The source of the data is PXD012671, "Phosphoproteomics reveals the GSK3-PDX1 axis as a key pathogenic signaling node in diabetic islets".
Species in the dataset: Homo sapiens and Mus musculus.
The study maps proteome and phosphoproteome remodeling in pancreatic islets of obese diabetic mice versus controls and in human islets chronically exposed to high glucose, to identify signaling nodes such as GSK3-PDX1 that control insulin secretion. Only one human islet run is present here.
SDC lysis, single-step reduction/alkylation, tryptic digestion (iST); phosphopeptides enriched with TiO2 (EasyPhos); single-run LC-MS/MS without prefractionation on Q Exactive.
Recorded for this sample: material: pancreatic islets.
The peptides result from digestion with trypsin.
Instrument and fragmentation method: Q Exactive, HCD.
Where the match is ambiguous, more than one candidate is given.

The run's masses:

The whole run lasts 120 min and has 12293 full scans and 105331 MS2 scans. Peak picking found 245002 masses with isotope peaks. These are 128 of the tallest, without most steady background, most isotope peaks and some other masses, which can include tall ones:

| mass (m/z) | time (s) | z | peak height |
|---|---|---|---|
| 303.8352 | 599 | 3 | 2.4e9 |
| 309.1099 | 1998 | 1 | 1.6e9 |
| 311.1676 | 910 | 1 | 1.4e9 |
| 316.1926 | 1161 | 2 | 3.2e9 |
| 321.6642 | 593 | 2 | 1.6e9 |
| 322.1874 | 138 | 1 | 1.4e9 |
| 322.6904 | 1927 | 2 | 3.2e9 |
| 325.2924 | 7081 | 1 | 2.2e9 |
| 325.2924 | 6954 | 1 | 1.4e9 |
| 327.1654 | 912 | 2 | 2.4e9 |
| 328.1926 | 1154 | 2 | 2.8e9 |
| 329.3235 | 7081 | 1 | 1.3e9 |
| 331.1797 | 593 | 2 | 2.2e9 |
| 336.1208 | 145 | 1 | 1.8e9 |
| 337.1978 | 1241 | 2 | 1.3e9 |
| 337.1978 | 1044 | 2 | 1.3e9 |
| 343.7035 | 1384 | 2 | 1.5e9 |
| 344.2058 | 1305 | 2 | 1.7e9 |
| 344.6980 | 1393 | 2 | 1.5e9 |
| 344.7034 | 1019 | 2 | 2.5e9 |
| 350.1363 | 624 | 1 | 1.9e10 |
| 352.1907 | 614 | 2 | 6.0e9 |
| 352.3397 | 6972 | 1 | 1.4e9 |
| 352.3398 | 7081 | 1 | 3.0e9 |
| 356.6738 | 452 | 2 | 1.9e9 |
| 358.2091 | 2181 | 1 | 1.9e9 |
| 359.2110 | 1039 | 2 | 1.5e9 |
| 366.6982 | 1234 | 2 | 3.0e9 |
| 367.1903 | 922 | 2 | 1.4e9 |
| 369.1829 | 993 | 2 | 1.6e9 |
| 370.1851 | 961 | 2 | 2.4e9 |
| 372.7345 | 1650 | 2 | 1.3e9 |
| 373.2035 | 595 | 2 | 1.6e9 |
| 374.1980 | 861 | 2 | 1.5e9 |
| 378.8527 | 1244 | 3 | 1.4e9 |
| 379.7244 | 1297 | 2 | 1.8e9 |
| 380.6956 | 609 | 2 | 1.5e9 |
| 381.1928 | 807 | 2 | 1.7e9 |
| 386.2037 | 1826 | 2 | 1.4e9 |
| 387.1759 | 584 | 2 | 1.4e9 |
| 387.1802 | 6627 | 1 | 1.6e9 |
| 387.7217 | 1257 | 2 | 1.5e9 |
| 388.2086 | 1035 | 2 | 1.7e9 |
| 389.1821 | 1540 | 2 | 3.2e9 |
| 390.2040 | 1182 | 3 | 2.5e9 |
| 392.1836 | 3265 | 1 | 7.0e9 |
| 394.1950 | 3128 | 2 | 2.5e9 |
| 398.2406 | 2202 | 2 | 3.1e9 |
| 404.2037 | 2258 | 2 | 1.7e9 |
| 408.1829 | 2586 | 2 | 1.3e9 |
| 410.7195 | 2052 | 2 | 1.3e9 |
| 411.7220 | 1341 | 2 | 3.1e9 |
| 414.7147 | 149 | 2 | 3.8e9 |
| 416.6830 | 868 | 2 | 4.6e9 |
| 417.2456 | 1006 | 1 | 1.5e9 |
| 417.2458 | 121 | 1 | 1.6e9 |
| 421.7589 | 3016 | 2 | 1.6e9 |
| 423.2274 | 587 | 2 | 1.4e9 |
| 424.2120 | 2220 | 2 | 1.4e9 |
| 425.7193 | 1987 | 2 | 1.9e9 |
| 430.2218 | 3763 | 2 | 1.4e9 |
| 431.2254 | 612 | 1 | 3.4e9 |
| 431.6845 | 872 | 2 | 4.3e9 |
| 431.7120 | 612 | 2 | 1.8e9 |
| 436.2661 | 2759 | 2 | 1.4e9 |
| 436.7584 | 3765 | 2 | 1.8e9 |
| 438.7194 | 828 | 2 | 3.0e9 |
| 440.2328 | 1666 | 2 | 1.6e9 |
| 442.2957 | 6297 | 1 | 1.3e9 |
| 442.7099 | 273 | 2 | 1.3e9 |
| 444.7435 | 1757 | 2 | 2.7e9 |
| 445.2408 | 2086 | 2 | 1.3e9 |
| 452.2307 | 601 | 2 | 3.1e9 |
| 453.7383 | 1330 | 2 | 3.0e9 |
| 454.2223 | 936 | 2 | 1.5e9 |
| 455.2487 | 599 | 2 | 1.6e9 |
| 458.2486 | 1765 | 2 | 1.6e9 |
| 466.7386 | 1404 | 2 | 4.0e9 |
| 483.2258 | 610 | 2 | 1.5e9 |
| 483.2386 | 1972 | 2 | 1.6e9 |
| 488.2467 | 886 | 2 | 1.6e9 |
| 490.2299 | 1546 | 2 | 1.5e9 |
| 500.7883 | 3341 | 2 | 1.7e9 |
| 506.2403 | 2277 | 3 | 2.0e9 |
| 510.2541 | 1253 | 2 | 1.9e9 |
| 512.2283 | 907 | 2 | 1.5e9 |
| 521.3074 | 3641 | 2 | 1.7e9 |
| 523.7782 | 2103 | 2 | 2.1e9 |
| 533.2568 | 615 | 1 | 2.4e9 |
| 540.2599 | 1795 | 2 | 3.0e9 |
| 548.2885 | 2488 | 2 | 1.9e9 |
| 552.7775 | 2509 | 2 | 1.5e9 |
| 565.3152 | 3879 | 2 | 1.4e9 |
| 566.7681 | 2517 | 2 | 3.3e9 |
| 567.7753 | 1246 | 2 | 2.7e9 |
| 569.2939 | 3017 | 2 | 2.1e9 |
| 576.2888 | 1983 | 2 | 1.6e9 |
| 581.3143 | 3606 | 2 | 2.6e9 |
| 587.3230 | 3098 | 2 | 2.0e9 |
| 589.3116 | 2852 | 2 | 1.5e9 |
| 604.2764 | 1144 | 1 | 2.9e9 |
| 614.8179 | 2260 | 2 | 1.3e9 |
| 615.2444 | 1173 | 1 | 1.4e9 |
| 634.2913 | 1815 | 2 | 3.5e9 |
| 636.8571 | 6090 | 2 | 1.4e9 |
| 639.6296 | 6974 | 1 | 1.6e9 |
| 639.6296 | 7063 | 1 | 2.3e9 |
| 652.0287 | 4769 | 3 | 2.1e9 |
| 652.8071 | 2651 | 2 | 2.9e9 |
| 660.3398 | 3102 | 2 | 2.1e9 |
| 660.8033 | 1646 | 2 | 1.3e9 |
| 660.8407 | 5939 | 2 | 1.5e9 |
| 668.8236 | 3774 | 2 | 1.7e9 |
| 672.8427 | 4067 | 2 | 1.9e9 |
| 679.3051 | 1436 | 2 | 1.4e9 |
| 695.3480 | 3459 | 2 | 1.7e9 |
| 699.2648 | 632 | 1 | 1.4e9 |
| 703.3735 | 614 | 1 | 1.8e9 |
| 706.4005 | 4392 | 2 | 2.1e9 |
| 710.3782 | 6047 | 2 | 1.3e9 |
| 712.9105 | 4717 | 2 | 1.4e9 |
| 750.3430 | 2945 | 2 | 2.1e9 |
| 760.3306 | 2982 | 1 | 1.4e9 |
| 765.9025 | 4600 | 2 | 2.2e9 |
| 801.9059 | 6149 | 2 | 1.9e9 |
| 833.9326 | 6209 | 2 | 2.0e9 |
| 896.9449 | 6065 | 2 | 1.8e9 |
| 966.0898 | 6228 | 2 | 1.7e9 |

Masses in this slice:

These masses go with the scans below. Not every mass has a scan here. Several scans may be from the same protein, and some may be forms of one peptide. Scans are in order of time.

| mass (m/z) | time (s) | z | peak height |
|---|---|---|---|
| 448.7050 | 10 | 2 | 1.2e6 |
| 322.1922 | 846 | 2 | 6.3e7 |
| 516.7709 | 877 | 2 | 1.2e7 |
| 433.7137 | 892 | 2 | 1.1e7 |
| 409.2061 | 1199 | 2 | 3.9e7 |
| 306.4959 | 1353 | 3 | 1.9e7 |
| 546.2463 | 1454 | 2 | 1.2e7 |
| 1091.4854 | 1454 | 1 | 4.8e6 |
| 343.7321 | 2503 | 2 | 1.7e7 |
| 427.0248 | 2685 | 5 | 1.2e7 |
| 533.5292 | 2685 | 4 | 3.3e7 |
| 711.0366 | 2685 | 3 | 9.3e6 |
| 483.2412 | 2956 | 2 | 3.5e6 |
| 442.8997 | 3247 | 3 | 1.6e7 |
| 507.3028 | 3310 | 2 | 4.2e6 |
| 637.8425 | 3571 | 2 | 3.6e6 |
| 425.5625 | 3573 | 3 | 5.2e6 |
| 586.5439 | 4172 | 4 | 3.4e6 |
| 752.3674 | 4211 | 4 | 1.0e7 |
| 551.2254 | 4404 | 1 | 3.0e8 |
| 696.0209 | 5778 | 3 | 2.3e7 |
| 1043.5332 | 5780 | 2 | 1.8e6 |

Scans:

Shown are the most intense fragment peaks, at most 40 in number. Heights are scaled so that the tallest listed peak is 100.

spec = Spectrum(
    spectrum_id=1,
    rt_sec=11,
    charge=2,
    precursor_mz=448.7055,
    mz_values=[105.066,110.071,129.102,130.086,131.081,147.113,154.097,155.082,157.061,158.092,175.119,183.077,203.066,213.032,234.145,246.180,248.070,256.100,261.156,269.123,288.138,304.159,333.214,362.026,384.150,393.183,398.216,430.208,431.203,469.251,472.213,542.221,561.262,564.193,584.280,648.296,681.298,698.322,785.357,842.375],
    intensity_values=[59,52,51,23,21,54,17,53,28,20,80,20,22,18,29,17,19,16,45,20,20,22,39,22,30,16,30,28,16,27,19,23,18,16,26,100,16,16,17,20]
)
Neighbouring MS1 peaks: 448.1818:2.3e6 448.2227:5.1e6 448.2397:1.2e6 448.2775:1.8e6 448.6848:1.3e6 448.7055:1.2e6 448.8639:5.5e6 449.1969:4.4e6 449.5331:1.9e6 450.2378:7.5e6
Top candidate: HEC[+57.0215]HVSK
Estimated probability: 95%
Protein: Protein TASOR (TASOR, Q9UK61)
Explained peaks:
110.071 → Imm-H
129.102 → y1-H2O
130.086 → y1-NH3
147.113 → y1
234.145 → y2
333.214 → y3
564.193 → b4
Likely also present: QASDTGSNDAHNK (3+, m/z 448.86): y2 261.156, y3 398.216, y4 469.251, y5 584.280, y6 698.322, y7 785.357, y8 842.375

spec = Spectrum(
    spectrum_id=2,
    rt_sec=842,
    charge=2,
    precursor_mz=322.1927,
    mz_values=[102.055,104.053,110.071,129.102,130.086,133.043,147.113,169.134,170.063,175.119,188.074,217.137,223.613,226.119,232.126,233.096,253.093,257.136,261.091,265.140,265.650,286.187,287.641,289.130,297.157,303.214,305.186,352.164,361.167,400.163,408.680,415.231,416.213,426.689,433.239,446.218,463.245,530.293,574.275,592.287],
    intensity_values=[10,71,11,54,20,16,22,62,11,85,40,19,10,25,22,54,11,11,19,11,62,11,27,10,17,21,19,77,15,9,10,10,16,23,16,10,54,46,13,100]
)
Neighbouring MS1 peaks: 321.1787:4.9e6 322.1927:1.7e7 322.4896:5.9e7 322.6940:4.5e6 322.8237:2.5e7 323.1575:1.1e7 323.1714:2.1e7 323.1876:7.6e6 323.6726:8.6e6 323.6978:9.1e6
Top candidate: TGPAVAK
Estimated probability: 50%
Protein: Treacle protein (TCOF1, Q13428), if the peptide is right
Explained peaks:
129.102 → y1-H2O
130.086 → y1-NH3
147.113 → y1

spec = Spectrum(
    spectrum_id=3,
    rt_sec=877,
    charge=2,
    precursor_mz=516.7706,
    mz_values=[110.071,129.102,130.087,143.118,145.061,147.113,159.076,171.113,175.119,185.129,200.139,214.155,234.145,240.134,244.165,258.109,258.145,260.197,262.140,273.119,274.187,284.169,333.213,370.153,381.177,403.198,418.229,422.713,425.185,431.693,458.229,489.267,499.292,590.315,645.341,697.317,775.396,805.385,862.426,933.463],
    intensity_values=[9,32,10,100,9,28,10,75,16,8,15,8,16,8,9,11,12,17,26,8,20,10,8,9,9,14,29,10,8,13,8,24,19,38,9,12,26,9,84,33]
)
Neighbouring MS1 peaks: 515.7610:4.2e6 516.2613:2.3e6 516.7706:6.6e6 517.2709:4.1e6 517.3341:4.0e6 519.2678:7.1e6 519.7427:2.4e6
Top candidate: VASGQTAGVDK
Estimated probability: 99%
Protein: Echinoderm microtubule-associated protein-like 3 (EML3, Q32P44)
Explained peaks:
129.102 → y1-H2O
130.087 → y1-NH3
143.118 → a2
145.061 → SG internal
147.113 → y1
159.076 → AS internal
171.113 → b2
240.134 → b3-H2O
258.145 → b3
262.140 → y2
273.119 → SGQ internal
418.229 → y4
422.713 → y9-H2O(2+)
458.229 → y10-H2O(2+)
489.267 → y5
590.315 → y6
775.396 → y8
862.426 → y9
933.463 → y10

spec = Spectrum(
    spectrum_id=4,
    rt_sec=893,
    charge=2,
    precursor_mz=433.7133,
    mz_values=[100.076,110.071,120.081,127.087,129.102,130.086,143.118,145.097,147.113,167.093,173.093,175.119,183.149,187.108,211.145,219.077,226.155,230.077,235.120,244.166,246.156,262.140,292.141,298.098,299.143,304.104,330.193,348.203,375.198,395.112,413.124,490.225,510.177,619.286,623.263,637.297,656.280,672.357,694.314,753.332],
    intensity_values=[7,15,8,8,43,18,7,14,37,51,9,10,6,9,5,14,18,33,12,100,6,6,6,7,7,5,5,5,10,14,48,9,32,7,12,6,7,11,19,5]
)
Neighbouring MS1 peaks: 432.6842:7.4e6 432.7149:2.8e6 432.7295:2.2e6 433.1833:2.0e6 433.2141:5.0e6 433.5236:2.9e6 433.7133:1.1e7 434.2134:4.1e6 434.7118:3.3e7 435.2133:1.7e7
Top candidate: LPHC[+57.0215]DPK
Estimated probability: 99%
Protein: Tight junction protein 1 (TJP1, Q07157)
Explained peaks:
110.071 → Imm-H
129.102 → y1-H2O
130.086 → y1-NH3
147.113 → y1
183.149 → a2
211.145 → b2
226.155 → y2-H2O
244.166 → y2
330.193 → b3-H2O
348.203 → b3
413.124 → HC[+57.0215]D internal
490.225 → b4-H2O
510.177 → PHC[+57.0215]D internal
623.263 → b5
656.280 → y5
753.332 → y6

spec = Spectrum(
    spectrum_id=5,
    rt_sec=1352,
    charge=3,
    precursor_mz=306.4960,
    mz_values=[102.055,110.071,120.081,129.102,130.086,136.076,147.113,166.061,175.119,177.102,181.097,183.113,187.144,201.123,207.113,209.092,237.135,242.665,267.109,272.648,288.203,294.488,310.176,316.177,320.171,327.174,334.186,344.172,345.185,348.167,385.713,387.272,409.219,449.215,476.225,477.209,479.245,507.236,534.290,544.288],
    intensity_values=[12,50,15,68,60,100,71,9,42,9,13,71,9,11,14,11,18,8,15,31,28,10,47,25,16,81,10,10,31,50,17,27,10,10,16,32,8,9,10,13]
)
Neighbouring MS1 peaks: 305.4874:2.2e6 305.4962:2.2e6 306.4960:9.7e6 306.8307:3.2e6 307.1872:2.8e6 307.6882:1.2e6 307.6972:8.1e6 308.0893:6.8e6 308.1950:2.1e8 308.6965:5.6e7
Top candidate: EVHELYK
Estimated probability: 95%
Protein: RNA-binding protein RO60 (RO60, P10155)
Explained peaks:
102.055 → a1
110.071 → Imm-H
129.102 → y1-H2O
130.086 → y1-NH3
136.076 → Imm-Y
147.113 → y1
201.123 → a2
237.135 → VH internal
267.109 → HE internal
310.176 → y2
345.185 → y5(2+)
348.167 → b3-H2O
385.713 → y6-H2O(2+)
477.209 → b4-H2O
534.290 → y4-H2O

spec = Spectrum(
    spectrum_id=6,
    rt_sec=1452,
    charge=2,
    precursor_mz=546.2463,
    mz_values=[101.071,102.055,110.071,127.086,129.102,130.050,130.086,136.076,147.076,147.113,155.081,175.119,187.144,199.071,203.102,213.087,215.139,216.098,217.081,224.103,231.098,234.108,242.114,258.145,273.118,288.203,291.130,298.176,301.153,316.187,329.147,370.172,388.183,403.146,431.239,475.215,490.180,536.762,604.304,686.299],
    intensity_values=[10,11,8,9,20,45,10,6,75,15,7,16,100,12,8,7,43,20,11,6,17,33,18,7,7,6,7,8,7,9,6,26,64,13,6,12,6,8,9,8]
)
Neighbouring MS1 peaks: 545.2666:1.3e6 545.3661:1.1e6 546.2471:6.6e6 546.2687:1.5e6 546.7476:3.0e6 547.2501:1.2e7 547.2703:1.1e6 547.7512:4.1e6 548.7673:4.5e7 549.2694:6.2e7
Top candidate: TLTEGDSPGSQ
Estimated probability: 99%
Protein: Transmembrane ascorbate-dependent reductase CYB561 (CYB561, P49447)
Explained peaks:
101.071 → Imm-Q
102.055 → Imm-E
127.086 → PG-CO internal
130.050 → y1-NH3
147.076 → y1
155.081 → PG internal
187.144 → a2
203.102 → TE-CO internal
213.087 → TE-H2O internal
215.139 → b2
216.098 → y2-H2O
217.081 → y2-NH3
224.103 → SPG-H2O internal
231.098 → TE internal
234.108 → y2
242.114 → SPG internal
273.118 → y3-H2O
291.130 → y3
298.176 → b3-H2O
316.187 → b3
329.147 → SPGS internal
370.172 → y4-H2O
388.183 → y4
403.146 → TEGD internal
475.215 → y5
686.299 → b7-H2O

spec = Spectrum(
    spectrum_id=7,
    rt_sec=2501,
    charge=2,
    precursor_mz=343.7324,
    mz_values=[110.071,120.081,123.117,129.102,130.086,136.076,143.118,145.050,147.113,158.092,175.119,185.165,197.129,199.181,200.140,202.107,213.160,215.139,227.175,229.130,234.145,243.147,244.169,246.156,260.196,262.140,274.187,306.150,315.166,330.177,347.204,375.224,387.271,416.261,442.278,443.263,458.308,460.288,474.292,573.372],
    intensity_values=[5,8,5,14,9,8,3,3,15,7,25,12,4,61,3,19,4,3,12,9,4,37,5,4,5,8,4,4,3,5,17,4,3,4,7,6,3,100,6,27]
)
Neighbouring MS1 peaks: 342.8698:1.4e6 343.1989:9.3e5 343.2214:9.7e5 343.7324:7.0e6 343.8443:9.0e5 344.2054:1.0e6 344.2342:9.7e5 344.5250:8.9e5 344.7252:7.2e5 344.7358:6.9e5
Top candidate: not identified

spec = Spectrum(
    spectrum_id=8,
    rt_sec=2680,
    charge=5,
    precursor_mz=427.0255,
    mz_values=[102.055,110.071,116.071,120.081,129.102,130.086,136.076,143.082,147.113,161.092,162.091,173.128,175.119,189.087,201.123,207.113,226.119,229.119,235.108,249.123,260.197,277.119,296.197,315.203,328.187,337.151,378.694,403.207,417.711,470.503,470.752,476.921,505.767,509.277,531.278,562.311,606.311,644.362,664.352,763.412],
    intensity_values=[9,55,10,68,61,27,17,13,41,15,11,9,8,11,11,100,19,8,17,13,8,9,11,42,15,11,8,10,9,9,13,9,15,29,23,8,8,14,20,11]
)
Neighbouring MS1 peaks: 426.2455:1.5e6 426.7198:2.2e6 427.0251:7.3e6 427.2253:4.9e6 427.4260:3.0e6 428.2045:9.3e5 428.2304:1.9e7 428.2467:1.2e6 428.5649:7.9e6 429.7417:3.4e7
Top candidate: SFENKPPAHIAASHLSEPAK
Estimated probability: 90%
Protein: Tight junction protein 1 (TJP1, Q07157)
Explained peaks:
102.055 → Imm-E
110.071 → Imm-H
120.081 → Imm-F
129.102 → y1-H2O
130.086 → y1-NH3
143.082 → AA internal
147.113 → y1
201.123 → y2-NH3
207.113 → a2
235.108 → b2
249.123 → FE-CO internal
277.119 → FE internal
315.203 → y3
403.207 → PPAH internal
476.921 → y14(3+)
505.767 → y10(2+)
509.277 → y15(3+)
531.278 → y5
562.311 → y11(2+)
644.362 → y6
763.412 → y15(2+)

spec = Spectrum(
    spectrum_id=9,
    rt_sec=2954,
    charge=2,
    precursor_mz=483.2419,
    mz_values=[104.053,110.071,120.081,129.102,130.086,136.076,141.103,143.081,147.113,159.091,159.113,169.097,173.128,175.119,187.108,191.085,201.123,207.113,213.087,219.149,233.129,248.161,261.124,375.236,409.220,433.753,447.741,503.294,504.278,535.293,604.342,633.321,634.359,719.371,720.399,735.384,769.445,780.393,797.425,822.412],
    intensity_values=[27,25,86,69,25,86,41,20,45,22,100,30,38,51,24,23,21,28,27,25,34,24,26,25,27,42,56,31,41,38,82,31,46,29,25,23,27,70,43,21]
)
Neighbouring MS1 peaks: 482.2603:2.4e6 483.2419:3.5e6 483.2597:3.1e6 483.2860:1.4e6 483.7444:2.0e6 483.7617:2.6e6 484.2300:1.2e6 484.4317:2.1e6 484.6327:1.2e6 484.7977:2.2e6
Top candidate: [+42.0106]-TSMTQSLR
Estimated probability: 99%
Protein: Acyl-coenzyme A thioesterase 13 (ACOT13, Q9NPJ3)
Explained peaks:
104.053 → Imm-M
175.119 → y1
213.087 → b2-H2O
375.236 → y3
503.294 → y4
604.342 → y5
735.384 → y6
822.412 → y7

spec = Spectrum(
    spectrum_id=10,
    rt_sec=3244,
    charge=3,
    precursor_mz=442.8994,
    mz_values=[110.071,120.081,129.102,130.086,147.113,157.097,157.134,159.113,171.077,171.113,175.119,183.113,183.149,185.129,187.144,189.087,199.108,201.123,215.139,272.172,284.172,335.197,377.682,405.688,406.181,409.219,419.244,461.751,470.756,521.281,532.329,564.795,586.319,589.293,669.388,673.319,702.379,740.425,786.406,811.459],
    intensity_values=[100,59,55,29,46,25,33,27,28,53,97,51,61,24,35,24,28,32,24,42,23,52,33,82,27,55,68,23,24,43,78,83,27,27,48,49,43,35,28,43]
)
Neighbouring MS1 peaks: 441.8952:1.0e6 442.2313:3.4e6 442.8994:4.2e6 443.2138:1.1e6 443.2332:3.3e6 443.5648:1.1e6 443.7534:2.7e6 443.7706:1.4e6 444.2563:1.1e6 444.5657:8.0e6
Top candidate: TPSTEAAHIMLR
Estimated probability: 99%
Protein: Tight junction protein 1 (TJP1, Q07157)
Explained peaks:
110.071 → Imm-H
171.077 → ST-H2O internal
171.113 → a2
175.119 → y1
189.087 → ST internal
199.108 → b2
335.197 → y5(2+)
409.219 → y11(3+)
419.244 → y3
461.751 → y8-H2O(2+)
470.756 → y8(2+)
521.281 → y9(2+)
532.329 → y4
564.795 → y10(2+)
669.388 → y5
740.425 → y6
811.459 → y7

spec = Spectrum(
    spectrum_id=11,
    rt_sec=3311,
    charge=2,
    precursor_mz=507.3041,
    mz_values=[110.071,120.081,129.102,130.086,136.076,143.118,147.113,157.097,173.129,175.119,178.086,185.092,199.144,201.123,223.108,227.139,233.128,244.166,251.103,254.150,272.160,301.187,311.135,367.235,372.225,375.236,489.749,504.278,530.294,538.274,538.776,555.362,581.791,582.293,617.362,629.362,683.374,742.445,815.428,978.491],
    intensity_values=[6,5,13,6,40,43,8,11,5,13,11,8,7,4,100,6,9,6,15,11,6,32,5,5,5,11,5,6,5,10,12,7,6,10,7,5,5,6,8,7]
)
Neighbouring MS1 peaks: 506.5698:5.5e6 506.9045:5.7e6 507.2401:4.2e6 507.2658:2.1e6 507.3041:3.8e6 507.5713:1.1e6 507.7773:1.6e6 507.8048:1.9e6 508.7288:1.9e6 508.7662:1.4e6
Top candidate: [+57.0215]-ITLVSAAPGK
Estimated probability: 70%
Protein: Acyl-coenzyme A thioesterase 13 (ACOT13, Q9NPJ3), if the peptide is right
Explained peaks:
129.102 → y1-H2O
130.086 → y1-NH3
143.118 → a1
147.113 → y1
244.166 → a2
254.150 → b2-H2O
272.160 → b2
301.187 → y3
367.235 → b3-H2O
372.225 → y4
530.294 → y6
629.362 → y7
742.445 → y8

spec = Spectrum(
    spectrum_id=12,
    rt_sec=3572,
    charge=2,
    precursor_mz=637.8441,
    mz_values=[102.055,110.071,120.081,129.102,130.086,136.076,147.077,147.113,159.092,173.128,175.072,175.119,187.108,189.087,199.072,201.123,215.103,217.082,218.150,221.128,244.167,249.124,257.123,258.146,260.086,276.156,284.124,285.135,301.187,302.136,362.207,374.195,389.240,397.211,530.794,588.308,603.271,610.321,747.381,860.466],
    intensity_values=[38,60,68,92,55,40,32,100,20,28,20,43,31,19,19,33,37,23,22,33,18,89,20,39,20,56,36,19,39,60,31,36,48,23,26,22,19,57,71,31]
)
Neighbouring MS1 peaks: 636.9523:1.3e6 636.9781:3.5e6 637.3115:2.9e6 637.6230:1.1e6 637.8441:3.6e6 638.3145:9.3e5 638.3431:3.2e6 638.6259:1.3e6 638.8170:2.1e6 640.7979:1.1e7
Top candidate: VDSLLHGTFSAK
Estimated probability: 99%
Protein: tRNA (adenine(58)-N(1))-methyltransferase non-catalytic subunit TRM6 (TRMT6, Q9UJA5)
Explained peaks:
110.071 → Imm-H
120.081 → Imm-F
129.102 → y1-H2O
130.086 → y1-NH3
147.113 → y1
187.108 → a2
201.123 → y2-NH3
215.103 → b2
218.150 → y2
221.128 → TF-CO internal
249.124 → TF internal
284.124 → b3-H2O
302.136 → b3
374.195 → y7(2+)
397.211 → b4-H2O
530.794 → y10(2+)
588.308 → y11(2+)
610.321 → y6
747.381 → y7
860.466 → y8

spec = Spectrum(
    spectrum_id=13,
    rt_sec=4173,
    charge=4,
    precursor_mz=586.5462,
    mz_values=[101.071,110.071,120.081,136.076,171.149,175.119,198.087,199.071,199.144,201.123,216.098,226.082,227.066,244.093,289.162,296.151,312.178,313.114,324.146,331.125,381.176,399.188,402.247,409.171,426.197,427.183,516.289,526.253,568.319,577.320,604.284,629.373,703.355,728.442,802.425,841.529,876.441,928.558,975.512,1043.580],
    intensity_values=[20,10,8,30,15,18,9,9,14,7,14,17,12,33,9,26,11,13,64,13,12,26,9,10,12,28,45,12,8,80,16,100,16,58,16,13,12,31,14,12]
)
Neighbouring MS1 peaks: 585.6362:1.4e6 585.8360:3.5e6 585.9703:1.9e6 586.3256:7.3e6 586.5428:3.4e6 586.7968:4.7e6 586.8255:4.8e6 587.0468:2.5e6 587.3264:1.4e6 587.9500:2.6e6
Top candidate: YQQHQESLSAQLQVVYEHR
Estimated probability: 90%
Protein: Golgi integral membrane protein 4 (GOLIM4, O00461)
Explained peaks:
101.071 → Imm-Q
110.071 → Imm-H
136.076 → Imm-Y
175.119 → y1
312.178 → y2
604.284 → y4
703.355 → y5
802.425 → y6
Likely also present: QDSLVINLNR (2+, m/z 586.33): b2 244.093, y2 289.162, b3 331.125, y3 402.247, y4 516.289, y5 629.373, y6 728.442, y7 841.529, y8 928.558, y9 1043.580

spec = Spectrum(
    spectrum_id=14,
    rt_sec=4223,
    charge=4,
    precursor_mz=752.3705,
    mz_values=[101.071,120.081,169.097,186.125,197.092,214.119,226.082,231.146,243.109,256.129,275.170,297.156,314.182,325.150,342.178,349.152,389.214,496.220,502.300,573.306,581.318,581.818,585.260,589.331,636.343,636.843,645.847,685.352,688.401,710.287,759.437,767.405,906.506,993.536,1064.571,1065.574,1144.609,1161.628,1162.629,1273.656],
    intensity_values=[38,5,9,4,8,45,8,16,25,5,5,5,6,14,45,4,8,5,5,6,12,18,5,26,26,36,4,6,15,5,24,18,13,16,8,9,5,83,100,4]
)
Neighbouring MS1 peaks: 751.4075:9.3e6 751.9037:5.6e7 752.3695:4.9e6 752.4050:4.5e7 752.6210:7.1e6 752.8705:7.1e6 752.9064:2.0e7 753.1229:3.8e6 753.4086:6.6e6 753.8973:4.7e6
Top candidate: GAHGEGNSVSLDFQNSLVSKPDPPPSQNK
Estimated probability: 45%
Protein: Tight junction protein 1 (TJP1, Q07157), if the peptide is right
Explained peaks:
101.071 → a2
120.081 → Imm-F
389.214 → y3
573.306 → y5
710.287 → b8
767.405 → y7

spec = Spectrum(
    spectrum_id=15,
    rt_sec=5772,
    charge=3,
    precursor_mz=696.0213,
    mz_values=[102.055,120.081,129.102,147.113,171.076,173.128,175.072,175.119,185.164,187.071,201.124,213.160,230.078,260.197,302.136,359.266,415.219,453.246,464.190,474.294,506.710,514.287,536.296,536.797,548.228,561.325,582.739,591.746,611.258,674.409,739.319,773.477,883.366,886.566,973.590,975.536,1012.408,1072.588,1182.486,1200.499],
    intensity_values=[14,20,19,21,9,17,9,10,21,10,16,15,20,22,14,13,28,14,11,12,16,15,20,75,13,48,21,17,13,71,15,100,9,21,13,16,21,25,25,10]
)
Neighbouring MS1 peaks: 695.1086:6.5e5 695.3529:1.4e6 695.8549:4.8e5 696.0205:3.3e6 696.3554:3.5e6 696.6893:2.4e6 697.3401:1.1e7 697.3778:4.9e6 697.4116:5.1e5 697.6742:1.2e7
Top candidate: DNPHFQSGETSIVISDVLK
Estimated probability: 99%
Protein: Tight junction protein 1 (TJP1, Q07157)
Explained peaks:
102.055 → Imm-E
120.081 → Imm-F
129.102 → y1-H2O
147.113 → y1
173.128 → SI-CO internal
185.164 → IV-CO internal
187.071 → GE internal
201.124 → SI internal
213.160 → IV internal
230.078 → b2
260.197 → y2
302.136 → SDV internal
359.266 → y3
415.219 → VISD internal
464.190 → b4
474.294 → y4
506.710 → b9(2+)
548.228 → b10-H2O(2+)
561.325 → y5
591.746 → b11-H2O(2+)
611.258 → b5
674.409 → y6
739.319 → b6
773.477 → y7
883.366 → b8
886.566 → y8
973.590 → y9
1012.408 → b9
1182.486 → b11-H2O
1200.499 → b11

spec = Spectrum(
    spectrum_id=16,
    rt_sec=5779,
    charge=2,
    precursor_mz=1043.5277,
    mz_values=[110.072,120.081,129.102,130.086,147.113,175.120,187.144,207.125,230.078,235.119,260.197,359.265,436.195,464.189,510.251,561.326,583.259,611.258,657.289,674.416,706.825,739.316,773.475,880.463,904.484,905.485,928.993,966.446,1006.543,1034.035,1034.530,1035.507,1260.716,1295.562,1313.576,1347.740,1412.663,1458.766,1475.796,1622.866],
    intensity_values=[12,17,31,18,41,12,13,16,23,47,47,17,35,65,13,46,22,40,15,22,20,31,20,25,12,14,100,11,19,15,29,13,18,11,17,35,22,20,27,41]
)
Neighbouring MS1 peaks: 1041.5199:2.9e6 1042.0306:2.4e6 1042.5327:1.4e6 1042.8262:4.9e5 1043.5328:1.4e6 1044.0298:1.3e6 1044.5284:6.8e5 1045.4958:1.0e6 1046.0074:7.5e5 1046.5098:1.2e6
The same neutral mass as scan 15, in a different charge state and at about the same time. Recurring here: scan 15's b5, b6, y1, y2, y3, y5, y6 and y7.
Top candidate: DNPHFQSGETSIVISDVLK
Estimated probability: 99%
Protein: Tight junction protein 1 (TJP1, Q07157)
Explained peaks:
110.072 → Imm-H
120.081 → Imm-F
129.102 → y1-H2O
130.086 → y1-NH3
147.113 → y1
207.125 → PH-CO internal
230.078 → b2
235.119 → PH internal
260.197 → y2
359.265 → y3
436.195 → a4
464.189 → b4
561.326 → y5
583.259 → a5
611.258 → b5
657.289 → b12(2+)
674.416 → y6
706.825 → b13(2+)
739.316 → b6
773.475 → y7
880.463 → y16(2+)
928.993 → y17(2+)
1034.530 → p-H2O(2+)
1260.716 → y12
1295.562 → b12-H2O
1313.576 → b12
1347.740 → y13
1458.766 → y14-NH3
1475.796 → y14
1622.866 → y15

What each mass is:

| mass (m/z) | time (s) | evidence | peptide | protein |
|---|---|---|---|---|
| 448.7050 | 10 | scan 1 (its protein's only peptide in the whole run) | HEC[+57.0215]HVSK | TASOR (rests on one peptide) |
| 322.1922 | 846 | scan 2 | TGPAVAK (uncertain) | TCOF1, if the peptide is right |
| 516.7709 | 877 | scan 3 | VASGQTAGVDK | EML3 |
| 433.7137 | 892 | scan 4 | LPHC[+57.0215]DPK | TJP1 |
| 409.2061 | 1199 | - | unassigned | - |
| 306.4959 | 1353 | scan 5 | EVHELYK | RO60 |
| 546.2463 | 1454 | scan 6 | TLTEGDSPGSQ | CYB561 |
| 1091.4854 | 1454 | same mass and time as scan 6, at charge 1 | TLTEGDSPGSQ | CYB561 |
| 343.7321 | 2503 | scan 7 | unassigned | - |
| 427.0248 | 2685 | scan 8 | SFENKPPAHIAASHLSEPAK | TJP1 |
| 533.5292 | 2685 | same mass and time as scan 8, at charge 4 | SFENKPPAHIAASHLSEPAK | TJP1 |
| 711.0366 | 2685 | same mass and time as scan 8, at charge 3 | SFENKPPAHIAASHLSEPAK | TJP1 |
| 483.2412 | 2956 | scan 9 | [+42.0106]-TSMTQSLR | ACOT13 |
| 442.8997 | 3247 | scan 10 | TPSTEAAHIMLR | TJP1 |
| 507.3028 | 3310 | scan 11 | [+57.0215]-ITLVSAAPGK (uncertain) | ACOT13, if the peptide is right |
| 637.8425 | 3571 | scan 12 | VDSLLHGTFSAK | TRMT6 |
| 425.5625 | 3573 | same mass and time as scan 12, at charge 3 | VDSLLHGTFSAK | TRMT6 |
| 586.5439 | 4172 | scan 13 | YQQHQESLSAQLQVVYEHR | GOLIM4 |
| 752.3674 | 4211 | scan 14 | GAHGEGNSVSLDFQNSLVSKPDPPPSQNK (only a guess) | TJP1, if the peptide is right |
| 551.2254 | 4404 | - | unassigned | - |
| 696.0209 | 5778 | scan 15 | DNPHFQSGETSIVISDVLK | TJP1 |
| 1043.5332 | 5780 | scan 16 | DNPHFQSGETSIVISDVLK | TJP1 |

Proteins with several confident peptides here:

- Scans 4, 8, 10, 15 and 16: 4 peptides of Tight junction protein 1 (TJP1, Q07157). These scans cover residues 43-61, 976-987, 1366-1385 and 1715-1721 of its 1748 residues. Scan 14 may belong here too.